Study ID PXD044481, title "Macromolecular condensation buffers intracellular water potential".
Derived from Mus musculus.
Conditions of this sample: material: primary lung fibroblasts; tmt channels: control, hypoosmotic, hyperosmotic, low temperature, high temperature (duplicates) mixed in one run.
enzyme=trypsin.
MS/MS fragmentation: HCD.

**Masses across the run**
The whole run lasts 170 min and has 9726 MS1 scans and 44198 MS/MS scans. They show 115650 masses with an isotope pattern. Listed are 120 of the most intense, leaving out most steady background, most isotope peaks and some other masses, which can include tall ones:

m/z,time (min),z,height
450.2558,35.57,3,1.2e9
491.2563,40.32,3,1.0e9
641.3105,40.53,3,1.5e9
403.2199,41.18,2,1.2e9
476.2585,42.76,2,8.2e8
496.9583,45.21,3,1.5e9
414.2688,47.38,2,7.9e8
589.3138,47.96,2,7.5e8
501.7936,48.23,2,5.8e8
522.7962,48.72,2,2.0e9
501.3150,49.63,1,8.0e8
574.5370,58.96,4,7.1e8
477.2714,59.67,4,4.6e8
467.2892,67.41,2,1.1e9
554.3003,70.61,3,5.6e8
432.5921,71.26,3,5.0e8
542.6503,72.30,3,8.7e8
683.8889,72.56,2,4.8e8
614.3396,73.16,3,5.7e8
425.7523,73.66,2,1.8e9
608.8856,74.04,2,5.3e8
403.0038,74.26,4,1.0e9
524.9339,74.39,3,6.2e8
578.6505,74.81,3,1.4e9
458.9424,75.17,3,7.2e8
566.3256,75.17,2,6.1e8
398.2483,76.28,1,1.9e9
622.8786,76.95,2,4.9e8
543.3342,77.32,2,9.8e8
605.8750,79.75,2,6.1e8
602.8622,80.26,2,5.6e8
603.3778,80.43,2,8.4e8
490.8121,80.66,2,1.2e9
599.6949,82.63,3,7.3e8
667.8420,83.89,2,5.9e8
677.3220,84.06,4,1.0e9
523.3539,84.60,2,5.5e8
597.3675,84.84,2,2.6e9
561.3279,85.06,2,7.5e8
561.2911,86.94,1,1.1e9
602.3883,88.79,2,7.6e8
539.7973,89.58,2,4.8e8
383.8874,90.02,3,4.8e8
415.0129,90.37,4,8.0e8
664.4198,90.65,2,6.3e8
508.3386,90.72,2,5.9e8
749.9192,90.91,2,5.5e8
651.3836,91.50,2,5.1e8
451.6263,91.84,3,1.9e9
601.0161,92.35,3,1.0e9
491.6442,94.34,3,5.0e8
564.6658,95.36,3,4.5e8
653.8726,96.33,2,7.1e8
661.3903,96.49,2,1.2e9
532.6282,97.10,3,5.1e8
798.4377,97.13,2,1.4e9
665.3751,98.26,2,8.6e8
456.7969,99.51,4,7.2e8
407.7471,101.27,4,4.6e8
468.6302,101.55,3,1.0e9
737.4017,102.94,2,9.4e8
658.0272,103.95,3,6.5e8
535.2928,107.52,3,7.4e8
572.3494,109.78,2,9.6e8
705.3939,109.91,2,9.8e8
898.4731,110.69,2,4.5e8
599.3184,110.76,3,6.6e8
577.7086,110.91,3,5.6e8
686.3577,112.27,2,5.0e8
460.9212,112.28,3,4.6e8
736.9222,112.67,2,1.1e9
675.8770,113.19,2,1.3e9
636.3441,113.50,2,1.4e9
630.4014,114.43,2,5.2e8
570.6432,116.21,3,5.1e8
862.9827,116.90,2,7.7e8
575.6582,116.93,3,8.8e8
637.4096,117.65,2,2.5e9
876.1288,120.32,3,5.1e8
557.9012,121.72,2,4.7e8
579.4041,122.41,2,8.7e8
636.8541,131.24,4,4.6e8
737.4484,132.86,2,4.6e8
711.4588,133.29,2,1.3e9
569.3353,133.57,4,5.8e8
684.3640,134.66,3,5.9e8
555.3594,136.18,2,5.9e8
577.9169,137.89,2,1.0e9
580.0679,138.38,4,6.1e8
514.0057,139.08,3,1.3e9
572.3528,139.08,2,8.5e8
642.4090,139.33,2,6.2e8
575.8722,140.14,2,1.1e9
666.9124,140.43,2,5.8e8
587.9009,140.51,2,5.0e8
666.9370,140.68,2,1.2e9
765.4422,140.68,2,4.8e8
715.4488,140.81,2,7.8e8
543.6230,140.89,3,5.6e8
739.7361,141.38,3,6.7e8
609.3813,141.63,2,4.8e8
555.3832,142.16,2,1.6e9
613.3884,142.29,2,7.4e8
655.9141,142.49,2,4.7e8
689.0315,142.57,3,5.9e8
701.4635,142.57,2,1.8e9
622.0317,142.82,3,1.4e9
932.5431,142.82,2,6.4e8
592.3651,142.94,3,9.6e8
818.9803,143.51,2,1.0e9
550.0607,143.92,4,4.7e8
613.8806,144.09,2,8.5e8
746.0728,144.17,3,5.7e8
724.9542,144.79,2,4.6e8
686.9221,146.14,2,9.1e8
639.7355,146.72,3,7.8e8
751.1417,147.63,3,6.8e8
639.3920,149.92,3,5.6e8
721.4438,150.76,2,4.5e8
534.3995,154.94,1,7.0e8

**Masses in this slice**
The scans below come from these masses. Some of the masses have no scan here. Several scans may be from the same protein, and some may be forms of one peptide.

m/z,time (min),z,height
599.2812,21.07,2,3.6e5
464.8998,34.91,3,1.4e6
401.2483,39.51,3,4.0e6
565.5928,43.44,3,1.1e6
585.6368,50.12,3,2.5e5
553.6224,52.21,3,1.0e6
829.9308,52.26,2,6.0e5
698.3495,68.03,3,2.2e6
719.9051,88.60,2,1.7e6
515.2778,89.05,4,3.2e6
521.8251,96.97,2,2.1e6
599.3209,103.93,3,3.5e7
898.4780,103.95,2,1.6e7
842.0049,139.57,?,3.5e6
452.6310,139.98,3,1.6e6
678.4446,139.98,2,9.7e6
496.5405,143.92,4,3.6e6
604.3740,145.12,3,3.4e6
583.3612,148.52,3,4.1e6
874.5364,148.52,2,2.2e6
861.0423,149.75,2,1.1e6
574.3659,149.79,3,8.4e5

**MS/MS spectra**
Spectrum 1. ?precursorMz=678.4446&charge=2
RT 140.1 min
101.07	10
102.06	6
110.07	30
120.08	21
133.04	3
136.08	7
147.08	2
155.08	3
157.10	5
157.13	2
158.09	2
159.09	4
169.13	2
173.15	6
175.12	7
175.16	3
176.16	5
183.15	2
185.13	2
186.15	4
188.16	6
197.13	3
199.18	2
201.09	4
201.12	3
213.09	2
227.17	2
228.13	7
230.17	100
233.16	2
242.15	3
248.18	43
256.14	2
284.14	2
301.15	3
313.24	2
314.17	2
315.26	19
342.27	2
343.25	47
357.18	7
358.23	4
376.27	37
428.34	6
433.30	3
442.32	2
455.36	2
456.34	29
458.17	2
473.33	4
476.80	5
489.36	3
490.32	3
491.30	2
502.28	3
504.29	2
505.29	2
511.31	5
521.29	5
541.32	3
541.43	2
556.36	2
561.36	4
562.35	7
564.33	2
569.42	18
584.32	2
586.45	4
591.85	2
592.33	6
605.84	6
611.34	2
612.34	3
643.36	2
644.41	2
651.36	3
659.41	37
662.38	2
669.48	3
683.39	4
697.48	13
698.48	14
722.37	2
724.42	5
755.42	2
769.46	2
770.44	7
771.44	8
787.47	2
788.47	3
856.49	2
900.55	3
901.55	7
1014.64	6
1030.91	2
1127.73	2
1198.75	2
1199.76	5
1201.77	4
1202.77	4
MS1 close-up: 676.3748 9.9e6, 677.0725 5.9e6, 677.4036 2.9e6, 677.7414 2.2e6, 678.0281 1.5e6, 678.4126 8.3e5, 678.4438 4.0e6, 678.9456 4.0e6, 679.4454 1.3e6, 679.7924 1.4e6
Ion assignments: 101.07 -> immonium Q; 159.09 -> immonium W; 230.17 -> cleaved tag; 315.26 -> a1; 343.25 -> b1; 376.27 -> y1; 428.34 -> a2; 456.34 -> b2; 541.43 -> a3; 562.35 -> y2; 569.42 -> b3; 659.41 -> y3; 669.48 -> a4; 697.48 -> b4; 769.46 -> y4-H2O; 770.44 -> y4-NH3; 787.47 -> y4; 900.55 -> y5
Possible sequences:
  (+229.16)-LILQPWK(+229.16) | 0.99
From: Tuftelin-interacting protein 11 (Tfip11, Q9ERA6)

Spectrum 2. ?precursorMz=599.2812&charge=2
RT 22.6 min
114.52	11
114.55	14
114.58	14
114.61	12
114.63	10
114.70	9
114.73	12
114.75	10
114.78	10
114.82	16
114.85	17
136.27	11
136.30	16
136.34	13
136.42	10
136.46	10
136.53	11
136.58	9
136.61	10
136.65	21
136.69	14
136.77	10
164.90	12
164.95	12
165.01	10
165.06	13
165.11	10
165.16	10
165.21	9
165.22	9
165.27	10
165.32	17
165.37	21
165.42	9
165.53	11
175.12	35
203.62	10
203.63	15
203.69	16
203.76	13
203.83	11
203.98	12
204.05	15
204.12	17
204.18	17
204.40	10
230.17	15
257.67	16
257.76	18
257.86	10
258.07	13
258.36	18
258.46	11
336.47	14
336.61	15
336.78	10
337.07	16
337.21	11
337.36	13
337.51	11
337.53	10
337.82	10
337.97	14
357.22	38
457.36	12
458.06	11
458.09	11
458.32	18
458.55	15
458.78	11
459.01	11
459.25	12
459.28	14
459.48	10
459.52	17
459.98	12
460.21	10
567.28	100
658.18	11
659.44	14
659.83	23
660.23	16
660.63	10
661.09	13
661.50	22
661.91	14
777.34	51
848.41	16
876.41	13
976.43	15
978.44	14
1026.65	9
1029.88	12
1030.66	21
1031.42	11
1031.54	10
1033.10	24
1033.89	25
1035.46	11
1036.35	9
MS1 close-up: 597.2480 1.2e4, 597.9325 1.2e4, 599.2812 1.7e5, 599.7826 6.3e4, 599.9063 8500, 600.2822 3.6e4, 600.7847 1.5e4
Ion assignments: none made
Possible sequences: no reliable match

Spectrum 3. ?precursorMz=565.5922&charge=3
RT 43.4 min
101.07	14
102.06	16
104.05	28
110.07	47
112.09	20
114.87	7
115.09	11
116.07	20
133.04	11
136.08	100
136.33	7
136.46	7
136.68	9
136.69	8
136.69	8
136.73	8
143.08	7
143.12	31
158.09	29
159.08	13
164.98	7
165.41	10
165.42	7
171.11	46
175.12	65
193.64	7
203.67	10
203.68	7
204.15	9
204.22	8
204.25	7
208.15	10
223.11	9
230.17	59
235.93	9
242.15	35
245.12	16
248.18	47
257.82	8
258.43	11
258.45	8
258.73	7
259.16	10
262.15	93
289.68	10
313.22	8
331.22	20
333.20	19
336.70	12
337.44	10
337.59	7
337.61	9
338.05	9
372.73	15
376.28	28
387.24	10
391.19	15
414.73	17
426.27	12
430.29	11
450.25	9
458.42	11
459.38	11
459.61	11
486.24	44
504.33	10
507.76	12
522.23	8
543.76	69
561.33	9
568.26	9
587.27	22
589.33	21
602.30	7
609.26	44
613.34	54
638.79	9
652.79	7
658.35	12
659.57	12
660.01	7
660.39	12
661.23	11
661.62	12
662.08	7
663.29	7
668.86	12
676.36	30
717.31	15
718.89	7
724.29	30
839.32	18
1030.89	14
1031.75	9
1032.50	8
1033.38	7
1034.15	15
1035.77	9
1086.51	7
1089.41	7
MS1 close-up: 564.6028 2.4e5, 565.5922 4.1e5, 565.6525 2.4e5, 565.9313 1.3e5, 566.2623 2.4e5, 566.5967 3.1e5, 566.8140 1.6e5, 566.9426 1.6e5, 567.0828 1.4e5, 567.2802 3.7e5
Ion assignments: 102.06 -> immonium E; 104.05 -> immonium M; 112.09 -> immonium R-NH3; 136.08 -> immonium Y; 158.09 -> y1-NH3; 175.12 -> y1; 193.64 -> b1^2+; 230.17 -> cleaved tag; 245.12 -> y2-NH3; 262.15 -> y2; 391.19 -> y3; 426.27 -> b2-NH3; 486.24 -> b6^2+; 522.23 -> y4; 543.76 -> b7^2+; 587.27 -> b8^2+; 589.33 -> b3-NH3; 609.26 -> y5; 652.79 -> b9^2+; 676.36 -> b4-NH3; 717.31 -> b10^2+; 724.29 -> y6; 839.32 -> y7; 1086.51 -> b7; 1089.41 -> y9
Possible sequences:
  (+229.16)-RGYSYDDSMESR | 0.99
From: Pre-mRNA-splicing factor CWC22 homolog (Cwc22, Q8C5N3)

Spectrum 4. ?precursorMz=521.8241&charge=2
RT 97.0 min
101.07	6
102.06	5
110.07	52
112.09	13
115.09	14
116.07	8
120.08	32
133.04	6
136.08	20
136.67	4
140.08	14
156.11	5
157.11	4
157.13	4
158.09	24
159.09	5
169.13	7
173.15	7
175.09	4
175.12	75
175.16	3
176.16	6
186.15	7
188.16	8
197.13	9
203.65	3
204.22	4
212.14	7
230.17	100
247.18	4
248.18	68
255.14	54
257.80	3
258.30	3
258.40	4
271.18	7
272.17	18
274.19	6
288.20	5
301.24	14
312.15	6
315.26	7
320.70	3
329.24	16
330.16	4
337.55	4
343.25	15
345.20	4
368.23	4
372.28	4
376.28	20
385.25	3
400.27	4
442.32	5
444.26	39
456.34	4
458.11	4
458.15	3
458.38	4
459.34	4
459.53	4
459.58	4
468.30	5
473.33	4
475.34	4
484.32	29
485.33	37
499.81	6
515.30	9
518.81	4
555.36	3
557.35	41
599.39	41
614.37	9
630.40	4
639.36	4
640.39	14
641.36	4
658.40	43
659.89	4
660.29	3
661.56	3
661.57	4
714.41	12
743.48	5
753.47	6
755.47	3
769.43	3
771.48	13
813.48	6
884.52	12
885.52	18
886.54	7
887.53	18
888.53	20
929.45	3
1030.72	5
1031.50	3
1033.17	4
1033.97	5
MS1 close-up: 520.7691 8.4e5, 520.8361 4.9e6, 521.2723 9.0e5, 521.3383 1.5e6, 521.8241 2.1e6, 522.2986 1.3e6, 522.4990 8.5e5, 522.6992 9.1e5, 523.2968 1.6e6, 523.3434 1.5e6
Ion assignments: 112.09 -> immonium R-NH3; 157.11 -> y1-H2O; 158.09 -> y1-NH3; 175.12 -> y1; 230.17 -> cleaved tag; 255.14 -> y2-NH3; 272.17 -> y2; 301.24 -> a1; 312.15 -> int(DLT-H2O); 329.24 -> b1; 330.16 -> int(DLT); 368.23 -> y3-NH3; 385.25 -> y3; 444.26 -> b2; 557.35 -> b3; 599.39 -> y5; 630.40 -> a4; 640.39 -> b4-H2O; 658.40 -> b4; 714.41 -> y6; 743.48 -> a5; 753.47 -> b5-H2O; 771.48 -> b5
Possible sequences:
  (+229.16)-VDLTLPR | 0.99
From: Asparagine synthetase domain-containing protein 1 (Asnsd1, Q8BFS9)

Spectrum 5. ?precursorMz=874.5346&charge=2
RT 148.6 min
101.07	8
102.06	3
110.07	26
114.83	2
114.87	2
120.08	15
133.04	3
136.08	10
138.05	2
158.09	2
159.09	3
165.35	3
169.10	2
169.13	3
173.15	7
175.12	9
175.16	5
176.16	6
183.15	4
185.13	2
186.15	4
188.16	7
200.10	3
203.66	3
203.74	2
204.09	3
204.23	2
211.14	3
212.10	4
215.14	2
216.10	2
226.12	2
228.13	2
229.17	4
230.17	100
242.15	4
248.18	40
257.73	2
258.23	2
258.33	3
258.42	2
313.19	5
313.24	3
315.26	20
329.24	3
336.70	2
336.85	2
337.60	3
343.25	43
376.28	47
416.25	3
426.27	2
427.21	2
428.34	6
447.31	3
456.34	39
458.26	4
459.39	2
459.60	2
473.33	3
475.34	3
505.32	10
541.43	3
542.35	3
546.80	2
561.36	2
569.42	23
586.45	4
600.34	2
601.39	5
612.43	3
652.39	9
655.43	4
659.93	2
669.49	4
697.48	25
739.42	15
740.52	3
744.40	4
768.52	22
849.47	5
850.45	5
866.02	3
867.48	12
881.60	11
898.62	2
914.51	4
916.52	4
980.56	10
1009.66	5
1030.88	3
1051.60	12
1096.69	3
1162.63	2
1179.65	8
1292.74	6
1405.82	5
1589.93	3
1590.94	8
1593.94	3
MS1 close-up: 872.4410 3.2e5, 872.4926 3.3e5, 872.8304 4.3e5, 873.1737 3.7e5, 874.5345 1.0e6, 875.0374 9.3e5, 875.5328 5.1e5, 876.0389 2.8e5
Ion assignments: 101.07 -> immonium Q; 102.06 -> immonium E; 120.08 -> immonium F; 185.13 -> int(AI); 200.10 -> int(QA); 216.10 -> int(QS); 230.17 -> cleaved tag; 242.15 -> int(LQ); 313.19 -> int(LQA); 315.26 -> a1; 343.25 -> b1; 376.28 -> y1; 426.27 -> int(LLQA); 428.34 -> a2; 456.34 -> b2; 505.32 -> y2; 541.43 -> a3; 569.42 -> b3; 652.39 -> y3; 669.49 -> a4; 697.48 -> b4; 739.42 -> y4; 740.52 -> a5; 768.52 -> b5; 849.47 -> y5-H2O; 850.45 -> y5-NH3; 866.02 -> p-NH3^2+; 867.48 -> y5; 881.60 -> b6; 980.56 -> y6; 1009.66 -> b7; 1051.60 -> y7; 1096.69 -> b8; 1162.63 -> y8-NH3; 1179.65 -> y8; 1292.74 -> y9; 1405.82 -> y10
Possible sequences:
  (+229.16)-LLLQAIQSFEK(+229.16) | 0.99
From: Inhibitor of nuclear factor kappa-B kinase subunit beta (Ikbkb, O88351)

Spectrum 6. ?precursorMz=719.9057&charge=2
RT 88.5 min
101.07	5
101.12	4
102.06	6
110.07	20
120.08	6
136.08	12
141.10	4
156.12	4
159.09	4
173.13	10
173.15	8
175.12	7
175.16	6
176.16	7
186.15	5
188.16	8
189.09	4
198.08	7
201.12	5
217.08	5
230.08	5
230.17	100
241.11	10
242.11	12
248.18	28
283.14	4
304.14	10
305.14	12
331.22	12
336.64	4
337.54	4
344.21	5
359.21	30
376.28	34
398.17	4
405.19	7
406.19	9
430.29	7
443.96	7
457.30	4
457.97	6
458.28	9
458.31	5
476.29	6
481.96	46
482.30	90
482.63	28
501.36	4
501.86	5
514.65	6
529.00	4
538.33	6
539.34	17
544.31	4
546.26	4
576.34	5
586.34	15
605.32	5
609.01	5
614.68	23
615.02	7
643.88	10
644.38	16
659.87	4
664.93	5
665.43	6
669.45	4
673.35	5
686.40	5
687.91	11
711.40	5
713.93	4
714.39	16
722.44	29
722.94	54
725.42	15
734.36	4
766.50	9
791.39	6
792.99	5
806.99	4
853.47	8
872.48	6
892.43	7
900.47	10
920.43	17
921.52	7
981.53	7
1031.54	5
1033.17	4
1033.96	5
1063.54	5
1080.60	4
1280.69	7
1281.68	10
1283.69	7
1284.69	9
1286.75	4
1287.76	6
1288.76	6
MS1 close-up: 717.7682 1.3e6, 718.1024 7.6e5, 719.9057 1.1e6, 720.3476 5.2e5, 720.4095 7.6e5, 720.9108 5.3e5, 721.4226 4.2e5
Ion assignments: 101.07 -> immonium Q; 102.06 -> immonium E; 136.08 -> immonium Y; 159.09 -> immonium W; 230.17 -> cleaved tag; 331.22 -> a1; 359.21 -> b1; 376.28 -> y1; 430.29 -> a2; 458.28 -> b2; 539.34 -> y2; 586.34 -> b3; 686.40 -> a4; 711.40 -> p-NH3^2+; 714.39 -> b4; 725.42 -> y3; 853.47 -> y4; 872.48 -> a5; 900.47 -> b5; 981.53 -> y5; 1063.54 -> b6; 1080.60 -> y6
Possible sequences:
  (+229.16)-EVQQWYK(+229.16) | 0.99
From: Neuronal calcium sensor 1 (Ncs1, Q8BNY6)

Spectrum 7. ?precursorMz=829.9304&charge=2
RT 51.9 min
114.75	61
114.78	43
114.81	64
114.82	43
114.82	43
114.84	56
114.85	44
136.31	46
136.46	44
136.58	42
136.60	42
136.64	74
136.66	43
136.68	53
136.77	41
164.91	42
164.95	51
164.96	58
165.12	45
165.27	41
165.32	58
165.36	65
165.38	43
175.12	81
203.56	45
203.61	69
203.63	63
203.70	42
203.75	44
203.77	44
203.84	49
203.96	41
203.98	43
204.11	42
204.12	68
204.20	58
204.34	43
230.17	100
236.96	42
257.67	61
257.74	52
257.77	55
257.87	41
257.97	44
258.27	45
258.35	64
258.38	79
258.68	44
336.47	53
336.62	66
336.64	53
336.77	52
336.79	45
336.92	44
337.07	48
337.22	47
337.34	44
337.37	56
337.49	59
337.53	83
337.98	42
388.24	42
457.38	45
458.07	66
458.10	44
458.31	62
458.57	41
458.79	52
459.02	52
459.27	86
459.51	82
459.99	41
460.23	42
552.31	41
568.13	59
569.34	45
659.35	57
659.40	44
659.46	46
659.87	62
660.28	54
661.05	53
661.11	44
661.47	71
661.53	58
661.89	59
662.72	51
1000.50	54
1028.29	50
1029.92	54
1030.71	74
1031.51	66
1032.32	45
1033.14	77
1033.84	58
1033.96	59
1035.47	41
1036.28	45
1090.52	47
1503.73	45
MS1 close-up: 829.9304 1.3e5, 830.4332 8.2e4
Ion assignments: 175.12 -> y1; 230.17 -> cleaved tag; 388.24 -> b2; 552.31 -> y5-NH3; 569.34 -> y5; 659.35 -> b5; 1000.50 -> y10; 1090.52 -> b10
Possible sequences:
  (+229.16)-ASAAEGSEASPPSLR | 0.90
From: Kelch repeat and BTB domain-containing protein 11 (Kbtbd11, Q8BNW9)

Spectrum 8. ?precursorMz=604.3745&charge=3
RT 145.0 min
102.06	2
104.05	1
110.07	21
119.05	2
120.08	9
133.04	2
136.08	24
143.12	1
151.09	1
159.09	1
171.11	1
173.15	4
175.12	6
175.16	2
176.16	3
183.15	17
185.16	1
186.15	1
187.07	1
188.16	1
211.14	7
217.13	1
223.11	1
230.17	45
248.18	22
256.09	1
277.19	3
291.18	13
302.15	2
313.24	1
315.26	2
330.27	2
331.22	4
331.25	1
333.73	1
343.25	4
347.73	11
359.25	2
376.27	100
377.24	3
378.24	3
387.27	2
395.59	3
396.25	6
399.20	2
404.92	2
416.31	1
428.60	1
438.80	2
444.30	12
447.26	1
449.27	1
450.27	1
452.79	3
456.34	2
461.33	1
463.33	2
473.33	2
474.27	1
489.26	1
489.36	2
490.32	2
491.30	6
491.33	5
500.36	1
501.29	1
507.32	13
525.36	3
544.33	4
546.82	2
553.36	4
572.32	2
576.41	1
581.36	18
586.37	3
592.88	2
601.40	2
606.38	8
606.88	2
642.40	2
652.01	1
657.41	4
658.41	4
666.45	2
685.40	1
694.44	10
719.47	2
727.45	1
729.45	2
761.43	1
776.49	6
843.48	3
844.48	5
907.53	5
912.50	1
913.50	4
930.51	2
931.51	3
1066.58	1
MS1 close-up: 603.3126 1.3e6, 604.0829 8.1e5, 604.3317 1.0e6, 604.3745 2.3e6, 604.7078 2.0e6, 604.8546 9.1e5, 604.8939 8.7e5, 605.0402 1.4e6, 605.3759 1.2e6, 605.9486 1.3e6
Ion assignments: 104.05 -> immonium M; 110.07 -> immonium H; 143.12 -> int(GL-CO); 171.11 -> int(GL); 183.15 -> int(LP-CO); 211.14 -> int(LP); 230.17 -> cleaved tag; 291.18 -> b3^2+; 302.15 -> int(IMG); 331.22 -> b1; 347.73 -> b4^2+; 359.25 -> y1-NH3; 376.27 -> y1; 396.25 -> b5^2+; 399.20 -> int(PIMG); 416.31 -> a2; 444.30 -> b2; 452.79 -> b6^2+; 507.32 -> y2; 546.82 -> b8^2+; 553.36 -> a3; 581.36 -> b3; 606.38 -> y3; 666.45 -> a4; 694.44 -> b4; 719.47 -> y4; 776.49 -> y5; 907.53 -> y6
Possible sequences:
  (+229.16)-TLHLPIMGLVMK(+229.16) | 0.99
From: Protein DENND6A (Dennd6a, Q8BH65)

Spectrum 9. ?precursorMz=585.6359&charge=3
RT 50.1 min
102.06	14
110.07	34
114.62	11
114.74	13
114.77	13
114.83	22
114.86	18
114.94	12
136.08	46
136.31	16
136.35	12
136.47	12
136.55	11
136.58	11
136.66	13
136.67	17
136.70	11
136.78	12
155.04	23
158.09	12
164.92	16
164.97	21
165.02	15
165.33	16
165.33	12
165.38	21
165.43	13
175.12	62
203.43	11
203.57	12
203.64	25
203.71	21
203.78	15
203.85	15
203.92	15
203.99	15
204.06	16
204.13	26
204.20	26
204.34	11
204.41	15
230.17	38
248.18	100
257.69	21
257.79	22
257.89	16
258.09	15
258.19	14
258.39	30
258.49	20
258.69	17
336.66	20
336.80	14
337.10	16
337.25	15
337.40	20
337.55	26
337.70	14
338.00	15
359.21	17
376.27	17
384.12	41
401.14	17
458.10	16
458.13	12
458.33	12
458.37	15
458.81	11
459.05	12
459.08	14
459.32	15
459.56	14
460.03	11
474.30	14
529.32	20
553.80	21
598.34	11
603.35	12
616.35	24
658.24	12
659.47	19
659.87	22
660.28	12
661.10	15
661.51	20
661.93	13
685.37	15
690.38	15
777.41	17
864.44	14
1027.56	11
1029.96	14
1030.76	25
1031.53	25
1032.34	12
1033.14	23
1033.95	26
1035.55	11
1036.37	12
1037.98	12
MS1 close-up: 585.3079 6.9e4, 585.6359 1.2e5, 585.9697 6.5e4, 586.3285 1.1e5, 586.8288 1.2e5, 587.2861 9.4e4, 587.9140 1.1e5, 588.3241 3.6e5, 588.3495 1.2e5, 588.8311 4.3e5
Ion assignments: 102.06 -> immonium E; 158.09 -> y1-NH3; 175.12 -> y1; 230.17 -> cleaved tag; 359.21 -> b1; 474.30 -> y4; 529.32 -> b3; 598.34 -> b4-H2O; 603.35 -> y5; 616.35 -> b4; 685.37 -> b5-H2O; 690.38 -> y6; 777.41 -> y7; 864.44 -> y8
Possible sequences:
  (+229.16)-EIGSSTSSSSETVVR | 0.90
From: FERM domain-containing protein 6 (Frmd6, Q8C0V9)

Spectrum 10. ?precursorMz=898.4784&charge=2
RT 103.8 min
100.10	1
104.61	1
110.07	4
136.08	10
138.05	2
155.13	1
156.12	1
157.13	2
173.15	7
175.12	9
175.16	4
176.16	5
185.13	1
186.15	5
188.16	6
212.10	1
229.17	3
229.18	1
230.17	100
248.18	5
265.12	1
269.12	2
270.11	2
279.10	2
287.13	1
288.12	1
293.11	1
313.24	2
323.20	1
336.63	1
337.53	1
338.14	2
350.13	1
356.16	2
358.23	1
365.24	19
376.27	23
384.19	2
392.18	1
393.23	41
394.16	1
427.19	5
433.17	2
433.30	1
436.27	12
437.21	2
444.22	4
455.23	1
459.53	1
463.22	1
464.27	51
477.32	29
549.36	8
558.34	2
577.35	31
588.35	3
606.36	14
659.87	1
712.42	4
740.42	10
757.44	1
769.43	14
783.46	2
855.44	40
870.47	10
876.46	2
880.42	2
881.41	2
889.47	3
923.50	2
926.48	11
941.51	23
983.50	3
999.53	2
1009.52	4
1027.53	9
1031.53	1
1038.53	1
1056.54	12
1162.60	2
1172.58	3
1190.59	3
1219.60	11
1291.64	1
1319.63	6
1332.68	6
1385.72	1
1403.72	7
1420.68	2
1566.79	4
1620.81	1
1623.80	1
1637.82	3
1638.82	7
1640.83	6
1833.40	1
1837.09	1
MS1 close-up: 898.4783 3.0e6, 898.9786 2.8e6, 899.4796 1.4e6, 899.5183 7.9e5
Ion assignments: 136.08 -> immonium Y; 157.13 -> int(AL-CO); 185.13 -> int(AL); 230.17 -> cleaved tag; 265.12 -> int(TY); 270.11 -> int(DAT-H2O); 279.10 -> int(YD); 288.12 -> int(DAT); 293.11 -> int(YE); 350.13 -> int(YDA); 365.24 -> a1; 376.27 -> y1; 392.18 -> int(LYD); 393.23 -> b1; 394.16 -> int(TYE); 436.27 -> a2; 463.22 -> int(ALYD); 464.27 -> b2; 477.32 -> y2; 549.36 -> a3; 577.35 -> b3; 588.35 -> y3-H2O; 606.36 -> y3; 712.42 -> a4; 740.42 -> b4; 769.43 -> y4; 855.44 -> b5; 870.47 -> y5; 889.47 -> p-H2O^2+; 923.50 -> y6-H2O; 926.48 -> b6; 941.51 -> y6; 999.53 -> a7; 1009.52 -> b7-H2O; 1027.53 -> b7; 1038.53 -> y7-H2O; 1056.54 -> y7; 1162.60 -> a8; 1172.58 -> b8-H2O; 1190.59 -> b8; 1219.60 -> y8; 1291.64 -> a9; 1319.63 -> b9; 1332.68 -> y9; 1385.72 -> y10-H2O; 1403.72 -> y10; 1420.68 -> b10
Possible sequences:
  (+229.16)-YALYDATYETK(+229.16) | 0.99
From: Cofilin-1 (Cfl1, P18760) (or a close relative)

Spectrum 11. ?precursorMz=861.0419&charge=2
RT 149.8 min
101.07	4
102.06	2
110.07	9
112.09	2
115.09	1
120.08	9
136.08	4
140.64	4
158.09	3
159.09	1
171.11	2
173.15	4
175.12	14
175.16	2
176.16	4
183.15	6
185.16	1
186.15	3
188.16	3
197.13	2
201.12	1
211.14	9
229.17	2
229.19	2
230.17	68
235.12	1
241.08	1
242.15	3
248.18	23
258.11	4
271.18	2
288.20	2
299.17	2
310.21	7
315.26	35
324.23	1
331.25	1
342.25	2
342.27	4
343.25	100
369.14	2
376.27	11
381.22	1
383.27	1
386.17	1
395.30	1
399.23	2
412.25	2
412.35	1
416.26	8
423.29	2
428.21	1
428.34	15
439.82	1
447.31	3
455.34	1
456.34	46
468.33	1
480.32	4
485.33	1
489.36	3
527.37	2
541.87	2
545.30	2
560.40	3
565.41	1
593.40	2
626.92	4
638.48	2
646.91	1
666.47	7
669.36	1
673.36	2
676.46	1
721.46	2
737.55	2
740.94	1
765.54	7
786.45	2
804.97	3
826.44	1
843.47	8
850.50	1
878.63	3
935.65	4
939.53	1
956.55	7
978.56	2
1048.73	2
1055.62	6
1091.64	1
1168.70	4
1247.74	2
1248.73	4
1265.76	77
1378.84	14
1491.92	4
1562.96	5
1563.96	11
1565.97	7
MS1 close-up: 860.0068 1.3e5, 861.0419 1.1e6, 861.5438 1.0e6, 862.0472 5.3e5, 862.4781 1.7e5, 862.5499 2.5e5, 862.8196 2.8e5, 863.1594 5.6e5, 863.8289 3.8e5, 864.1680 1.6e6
Ion assignments: 101.07 -> immonium Q; 102.06 -> immonium E; 112.09 -> immonium R-NH3; 158.09 -> y1-NH3; 171.11 -> int(LG); 175.12 -> y1; 183.15 -> int(IP-CO); 211.14 -> int(IP); 230.17 -> cleaved tag; 242.15 -> int(LQ); 258.11 -> int(QE); 271.18 -> y2-NH3; 288.20 -> y2; 299.17 -> int(GLQ); 310.21 -> int(PLV); 315.26 -> a1; 324.23 -> int(IPL); 343.25 -> b1; 386.17 -> int(QEQ); 399.23 -> y3-NH3; 412.25 -> int(LGLQ); 416.26 -> y3; 423.29 -> int(IPLV); 428.21 -> int(GLQE); 428.34 -> a2; 456.34 -> b2; 480.32 -> int(PLVLG); 545.30 -> y4; 593.40 -> int(PLVLGL); 638.48 -> a4; 666.47 -> b4; 673.36 -> y5; 737.55 -> a5; 765.54 -> b5; 786.45 -> y6; 826.44 -> y7-NH3; 843.47 -> y7; 878.63 -> b6; 935.65 -> b7; 939.53 -> y8-NH3; 956.55 -> y8; 1048.73 -> b8; 1055.62 -> y9; 1168.70 -> y10; 1247.74 -> y11-H2O; 1248.73 -> y11-NH3; 1265.76 -> y11; 1378.84 -> y12
Possible sequences:
  (+229.16)-LIPLVLGLQEQLR | 0.90
From: Importin-13 (Ipo13, Q8K0C1)

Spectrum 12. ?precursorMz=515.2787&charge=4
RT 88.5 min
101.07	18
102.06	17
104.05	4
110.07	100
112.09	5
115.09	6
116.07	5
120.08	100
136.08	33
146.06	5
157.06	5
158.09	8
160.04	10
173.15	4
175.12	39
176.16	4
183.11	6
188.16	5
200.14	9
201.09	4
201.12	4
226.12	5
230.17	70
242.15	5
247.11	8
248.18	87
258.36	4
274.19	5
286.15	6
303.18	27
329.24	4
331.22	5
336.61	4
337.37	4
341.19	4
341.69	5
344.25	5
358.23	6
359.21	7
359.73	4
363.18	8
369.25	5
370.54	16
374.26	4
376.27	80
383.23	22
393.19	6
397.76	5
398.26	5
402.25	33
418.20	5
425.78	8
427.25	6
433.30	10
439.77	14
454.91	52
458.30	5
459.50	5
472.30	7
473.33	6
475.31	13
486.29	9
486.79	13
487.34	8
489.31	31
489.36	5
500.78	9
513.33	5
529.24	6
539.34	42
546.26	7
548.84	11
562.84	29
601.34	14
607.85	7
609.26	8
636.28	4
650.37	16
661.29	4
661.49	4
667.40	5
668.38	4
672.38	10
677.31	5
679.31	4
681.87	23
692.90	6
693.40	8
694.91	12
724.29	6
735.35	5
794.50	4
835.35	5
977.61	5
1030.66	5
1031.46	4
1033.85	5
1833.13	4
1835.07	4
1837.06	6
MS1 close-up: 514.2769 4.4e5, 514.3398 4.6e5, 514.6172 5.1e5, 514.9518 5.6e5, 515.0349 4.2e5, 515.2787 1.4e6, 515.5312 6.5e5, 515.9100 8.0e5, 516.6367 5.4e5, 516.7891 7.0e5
Ion assignments: 101.07 -> immonium Q; 102.06 -> immonium E; 110.07 -> immonium H; 112.09 -> immonium R-NH3; 120.08 -> immonium F; 158.09 -> y1-NH3; 175.12 -> y1; 230.17 -> cleaved tag; 286.15 -> y2-NH3; 303.18 -> y2; 383.23 -> b4^2+; 418.20 -> y3; 439.77 -> b5^2+; 489.31 -> b6^2+; 529.24 -> y4-NH3; 546.26 -> y4; 562.84 -> b7^2+; 661.29 -> y5; 835.35 -> y7; 977.61 -> b6
Possible sequences:
  (+229.16)-HRLEIVFVSSDQDQR | 0.99
From: Nucleoredoxin (Nxn, P97346)

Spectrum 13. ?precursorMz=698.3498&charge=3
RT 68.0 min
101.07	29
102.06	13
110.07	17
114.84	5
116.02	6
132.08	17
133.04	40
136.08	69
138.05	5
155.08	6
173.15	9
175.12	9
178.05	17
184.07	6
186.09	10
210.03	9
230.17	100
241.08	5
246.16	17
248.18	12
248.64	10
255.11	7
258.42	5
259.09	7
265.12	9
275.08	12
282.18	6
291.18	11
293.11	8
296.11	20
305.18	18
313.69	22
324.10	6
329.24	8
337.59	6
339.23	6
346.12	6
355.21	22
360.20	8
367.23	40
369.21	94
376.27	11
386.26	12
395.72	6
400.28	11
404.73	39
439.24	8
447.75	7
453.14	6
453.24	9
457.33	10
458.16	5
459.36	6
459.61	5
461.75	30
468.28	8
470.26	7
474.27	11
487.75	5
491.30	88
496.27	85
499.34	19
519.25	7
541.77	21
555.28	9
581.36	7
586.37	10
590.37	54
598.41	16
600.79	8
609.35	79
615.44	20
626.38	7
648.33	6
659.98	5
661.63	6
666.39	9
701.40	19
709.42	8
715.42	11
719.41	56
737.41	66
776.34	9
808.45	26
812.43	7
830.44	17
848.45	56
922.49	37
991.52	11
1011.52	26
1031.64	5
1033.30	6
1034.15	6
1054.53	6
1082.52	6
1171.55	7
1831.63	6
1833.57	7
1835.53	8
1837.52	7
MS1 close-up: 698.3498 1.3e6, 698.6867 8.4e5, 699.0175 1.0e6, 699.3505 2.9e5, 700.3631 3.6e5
Ion assignments: 101.07 -> immonium Q; 102.06 -> immonium E; 110.07 -> immonium H; 133.04 -> immonium C(cam); 136.08 -> immonium Y; 186.09 -> int(AN); 230.17 -> cleaved tag; 241.08 -> int(EE-H2O); 246.16 -> y2^2+; 248.64 -> b2^2+; 259.09 -> int(EE); 265.12 -> int(YE-CO); 275.08 -> int(NC(+57.02)); 293.11 -> int(YE); 296.11 -> int(C(+57.02)Y-CO); 305.18 -> b3^2+; 324.10 -> int(C(+57.02)Y); 339.23 -> a1; 346.12 -> int(ANC(+57.02)); 367.23 -> b1; 369.21 -> b4^2+; 395.72 -> b5-H2O^2+; 404.73 -> b5^2+; 453.14 -> int(C(+57.02)YE); 453.24 -> b6-NH3^2+; 457.33 -> int(VK(+229.16)); 461.75 -> b6^2+; 468.28 -> a2; 491.30 -> y2; 496.27 -> b2; 541.77 -> b7^2+; 581.36 -> a3; 586.37 -> int(EVK(+229.16)); 590.37 -> y3; 609.35 -> b3; 701.40 -> y4-H2O; 709.42 -> a4; 715.42 -> int(EEVK(+229.16)); 719.41 -> y4; 737.41 -> b4; 808.45 -> b5; 830.44 -> y5-H2O; 848.45 -> y5; 922.49 -> b6; 1011.52 -> y6; 1054.53 -> a7; 1082.52 -> b7; 1171.55 -> y7
Possible sequences:
  (+229.16)-HELQANC(+57.02)YEEVK(+229.16)D | 0.99
From: Cofilin-1 (Cfl1, P18760)

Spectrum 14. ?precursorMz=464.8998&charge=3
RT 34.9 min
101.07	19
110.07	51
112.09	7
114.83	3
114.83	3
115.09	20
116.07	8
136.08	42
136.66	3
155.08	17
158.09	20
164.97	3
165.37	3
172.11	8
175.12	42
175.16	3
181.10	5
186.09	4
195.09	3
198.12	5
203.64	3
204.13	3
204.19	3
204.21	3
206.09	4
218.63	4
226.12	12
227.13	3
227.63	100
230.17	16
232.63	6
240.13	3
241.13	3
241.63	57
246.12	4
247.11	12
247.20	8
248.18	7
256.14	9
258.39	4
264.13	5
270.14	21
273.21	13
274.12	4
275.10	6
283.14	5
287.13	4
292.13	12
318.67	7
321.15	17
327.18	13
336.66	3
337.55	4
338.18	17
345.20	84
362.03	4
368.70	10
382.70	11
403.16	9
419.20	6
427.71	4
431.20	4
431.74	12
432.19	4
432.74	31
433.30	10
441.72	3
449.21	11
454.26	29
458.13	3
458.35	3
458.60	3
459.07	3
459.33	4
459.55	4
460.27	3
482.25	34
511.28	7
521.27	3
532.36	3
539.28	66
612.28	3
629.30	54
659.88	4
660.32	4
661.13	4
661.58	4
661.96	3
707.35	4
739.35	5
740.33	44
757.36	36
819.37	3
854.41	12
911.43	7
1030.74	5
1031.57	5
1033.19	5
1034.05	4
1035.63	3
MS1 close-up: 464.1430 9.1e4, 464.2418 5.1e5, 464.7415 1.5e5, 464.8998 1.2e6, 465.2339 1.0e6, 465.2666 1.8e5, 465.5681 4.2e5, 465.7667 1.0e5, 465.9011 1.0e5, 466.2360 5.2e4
Ion assignments: 101.07 -> immonium Q; 110.07 -> immonium H; 112.09 -> immonium R-NH3; 136.08 -> immonium Y; 155.08 -> int(GP); 158.09 -> y1-NH3; 175.12 -> y1; 195.09 -> int(HG); 198.12 -> int(PQ-CO); 226.12 -> int(PQ); 230.17 -> cleaved tag; 232.63 -> b2-H2O^2+; 241.63 -> b2^2+; 264.13 -> int(QY-CO); 270.14 -> b3^2+; 283.14 -> int(GPQ); 292.13 -> int(QY); 318.67 -> b4^2+; 321.15 -> y2-NH3; 338.18 -> y2; 345.20 -> b1; 382.70 -> b5^2+; 419.20 -> y6-NH3^2+; 427.71 -> y6^2+; 449.21 -> y3-NH3; 454.26 -> a2; 482.25 -> b2; 511.28 -> a3; 521.27 -> b3-H2O; 539.28 -> b3; 612.28 -> y4-NH3; 629.30 -> y4; 740.33 -> y5-NH3; 757.36 -> y5; 854.41 -> y6; 911.43 -> y7
Possible sequences:
  (+229.16)-DHGPQYQYR | 0.99
From: Signal-induced proliferation-associated 1-like protein 3 (Sipa1l3, G3X9J0)

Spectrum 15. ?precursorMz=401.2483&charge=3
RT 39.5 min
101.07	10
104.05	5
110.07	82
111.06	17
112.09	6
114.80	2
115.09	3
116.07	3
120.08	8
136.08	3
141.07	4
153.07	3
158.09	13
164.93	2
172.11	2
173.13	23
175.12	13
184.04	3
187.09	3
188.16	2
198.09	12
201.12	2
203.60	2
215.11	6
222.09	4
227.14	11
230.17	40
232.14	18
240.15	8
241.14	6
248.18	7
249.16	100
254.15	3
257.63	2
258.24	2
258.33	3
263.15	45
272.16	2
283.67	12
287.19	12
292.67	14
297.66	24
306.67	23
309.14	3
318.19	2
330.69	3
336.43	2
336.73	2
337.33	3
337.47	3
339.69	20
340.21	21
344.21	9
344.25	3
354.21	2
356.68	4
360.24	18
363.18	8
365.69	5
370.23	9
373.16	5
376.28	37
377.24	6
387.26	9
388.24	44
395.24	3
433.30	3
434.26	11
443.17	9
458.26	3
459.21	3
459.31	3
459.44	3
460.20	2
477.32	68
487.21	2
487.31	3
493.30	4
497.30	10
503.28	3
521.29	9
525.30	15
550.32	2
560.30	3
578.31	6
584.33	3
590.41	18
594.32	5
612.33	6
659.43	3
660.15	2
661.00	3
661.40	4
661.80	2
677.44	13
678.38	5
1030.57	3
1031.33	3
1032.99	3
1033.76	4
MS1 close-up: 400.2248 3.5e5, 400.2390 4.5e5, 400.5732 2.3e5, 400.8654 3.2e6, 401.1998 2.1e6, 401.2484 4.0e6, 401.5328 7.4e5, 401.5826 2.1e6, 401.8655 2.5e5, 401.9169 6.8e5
Ion assignments: 110.07 -> immonium H; 173.13 -> int(SL-CO); 201.12 -> int(SL); 230.17 -> cleaved tag; 254.15 -> b3-H2O^2+; 263.15 -> b3^2+; 287.19 -> b1; 297.66 -> b4-H2O^2+; 306.67 -> b4^2+; 354.21 -> b5-H2O^2+; 360.24 -> a2; 370.23 -> b2-H2O; 376.28 -> y1; 388.24 -> b2; 395.24 -> p-H2O^3+; 459.31 -> y2-H2O; 477.32 -> y2; 497.30 -> a3; 525.30 -> b3; 584.33 -> a4; 590.41 -> y3; 594.32 -> b4-H2O; 612.33 -> b4; 659.43 -> y4-H2O; 677.44 -> y4
Possible sequences:
  (+229.16)-GTHSLTK(+229.16) | 0.99
From: Cystatin-C (Cst3, P21460)

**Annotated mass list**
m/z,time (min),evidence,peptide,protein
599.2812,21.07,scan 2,unknown,-
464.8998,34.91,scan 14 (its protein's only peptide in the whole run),(+229.16)-DHGPQYQYR,Sipa1l3 (rests on one peptide)
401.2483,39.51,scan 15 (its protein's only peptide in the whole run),(+229.16)-GTHSLTK(+229.16),Cst3 (rests on one peptide)
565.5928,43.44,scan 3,(+229.16)-RGYSYDDSMESR,Cwc22
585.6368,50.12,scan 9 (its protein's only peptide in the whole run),(+229.16)-EIGSSTSSSSETVVR,Frmd6 (rests on one peptide)
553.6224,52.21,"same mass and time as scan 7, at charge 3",(+229.16)-ASAAEGSEASPPSLR,Kbtbd11
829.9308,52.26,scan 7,(+229.16)-ASAAEGSEASPPSLR,Kbtbd11
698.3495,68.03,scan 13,(+229.16)-HELQANC(+57.02)YEEVK(+229.16)D,Cfl1
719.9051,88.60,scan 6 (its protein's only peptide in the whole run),(+229.16)-EVQQWYK(+229.16),Ncs1 (rests on one peptide)
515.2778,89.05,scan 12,(+229.16)-HRLEIVFVSSDQDQR,Nxn
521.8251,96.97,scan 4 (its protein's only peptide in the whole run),(+229.16)-VDLTLPR,Asnsd1 (rests on one peptide)
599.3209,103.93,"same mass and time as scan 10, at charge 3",(+229.16)-YALYDATYETK(+229.16),Cfl1 (or a close relative)
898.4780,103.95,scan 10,(+229.16)-YALYDATYETK(+229.16),Cfl1 (or a close relative)
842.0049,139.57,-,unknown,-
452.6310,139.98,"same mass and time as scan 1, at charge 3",(+229.16)-LILQPWK(+229.16),Tfip11
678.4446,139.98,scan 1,(+229.16)-LILQPWK(+229.16),Tfip11
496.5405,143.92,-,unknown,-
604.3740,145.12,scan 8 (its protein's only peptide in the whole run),(+229.16)-TLHLPIMGLVMK(+229.16),Dennd6a (rests on one peptide)
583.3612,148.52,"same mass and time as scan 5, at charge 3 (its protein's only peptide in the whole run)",(+229.16)-LLLQAIQSFEK(+229.16),Ikbkb (rests on one peptide)
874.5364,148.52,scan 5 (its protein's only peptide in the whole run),(+229.16)-LLLQAIQSFEK(+229.16),Ikbkb (rests on one peptide)
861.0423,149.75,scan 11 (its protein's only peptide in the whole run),(+229.16)-LIPLVLGLQEQLR,Ipo13 (rests on one peptide)
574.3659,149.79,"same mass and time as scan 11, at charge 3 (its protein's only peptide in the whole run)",(+229.16)-LIPLVLGLQEQLR,Ipo13 (rests on one peptide)

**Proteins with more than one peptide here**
- Scans 10 and 13: 2 peptides of Cofilin-1 (Cfl1, P18760). These scans cover residues 82-92 and 133-145 of its 166 residues. 1 of the peptides could also come from a close relative.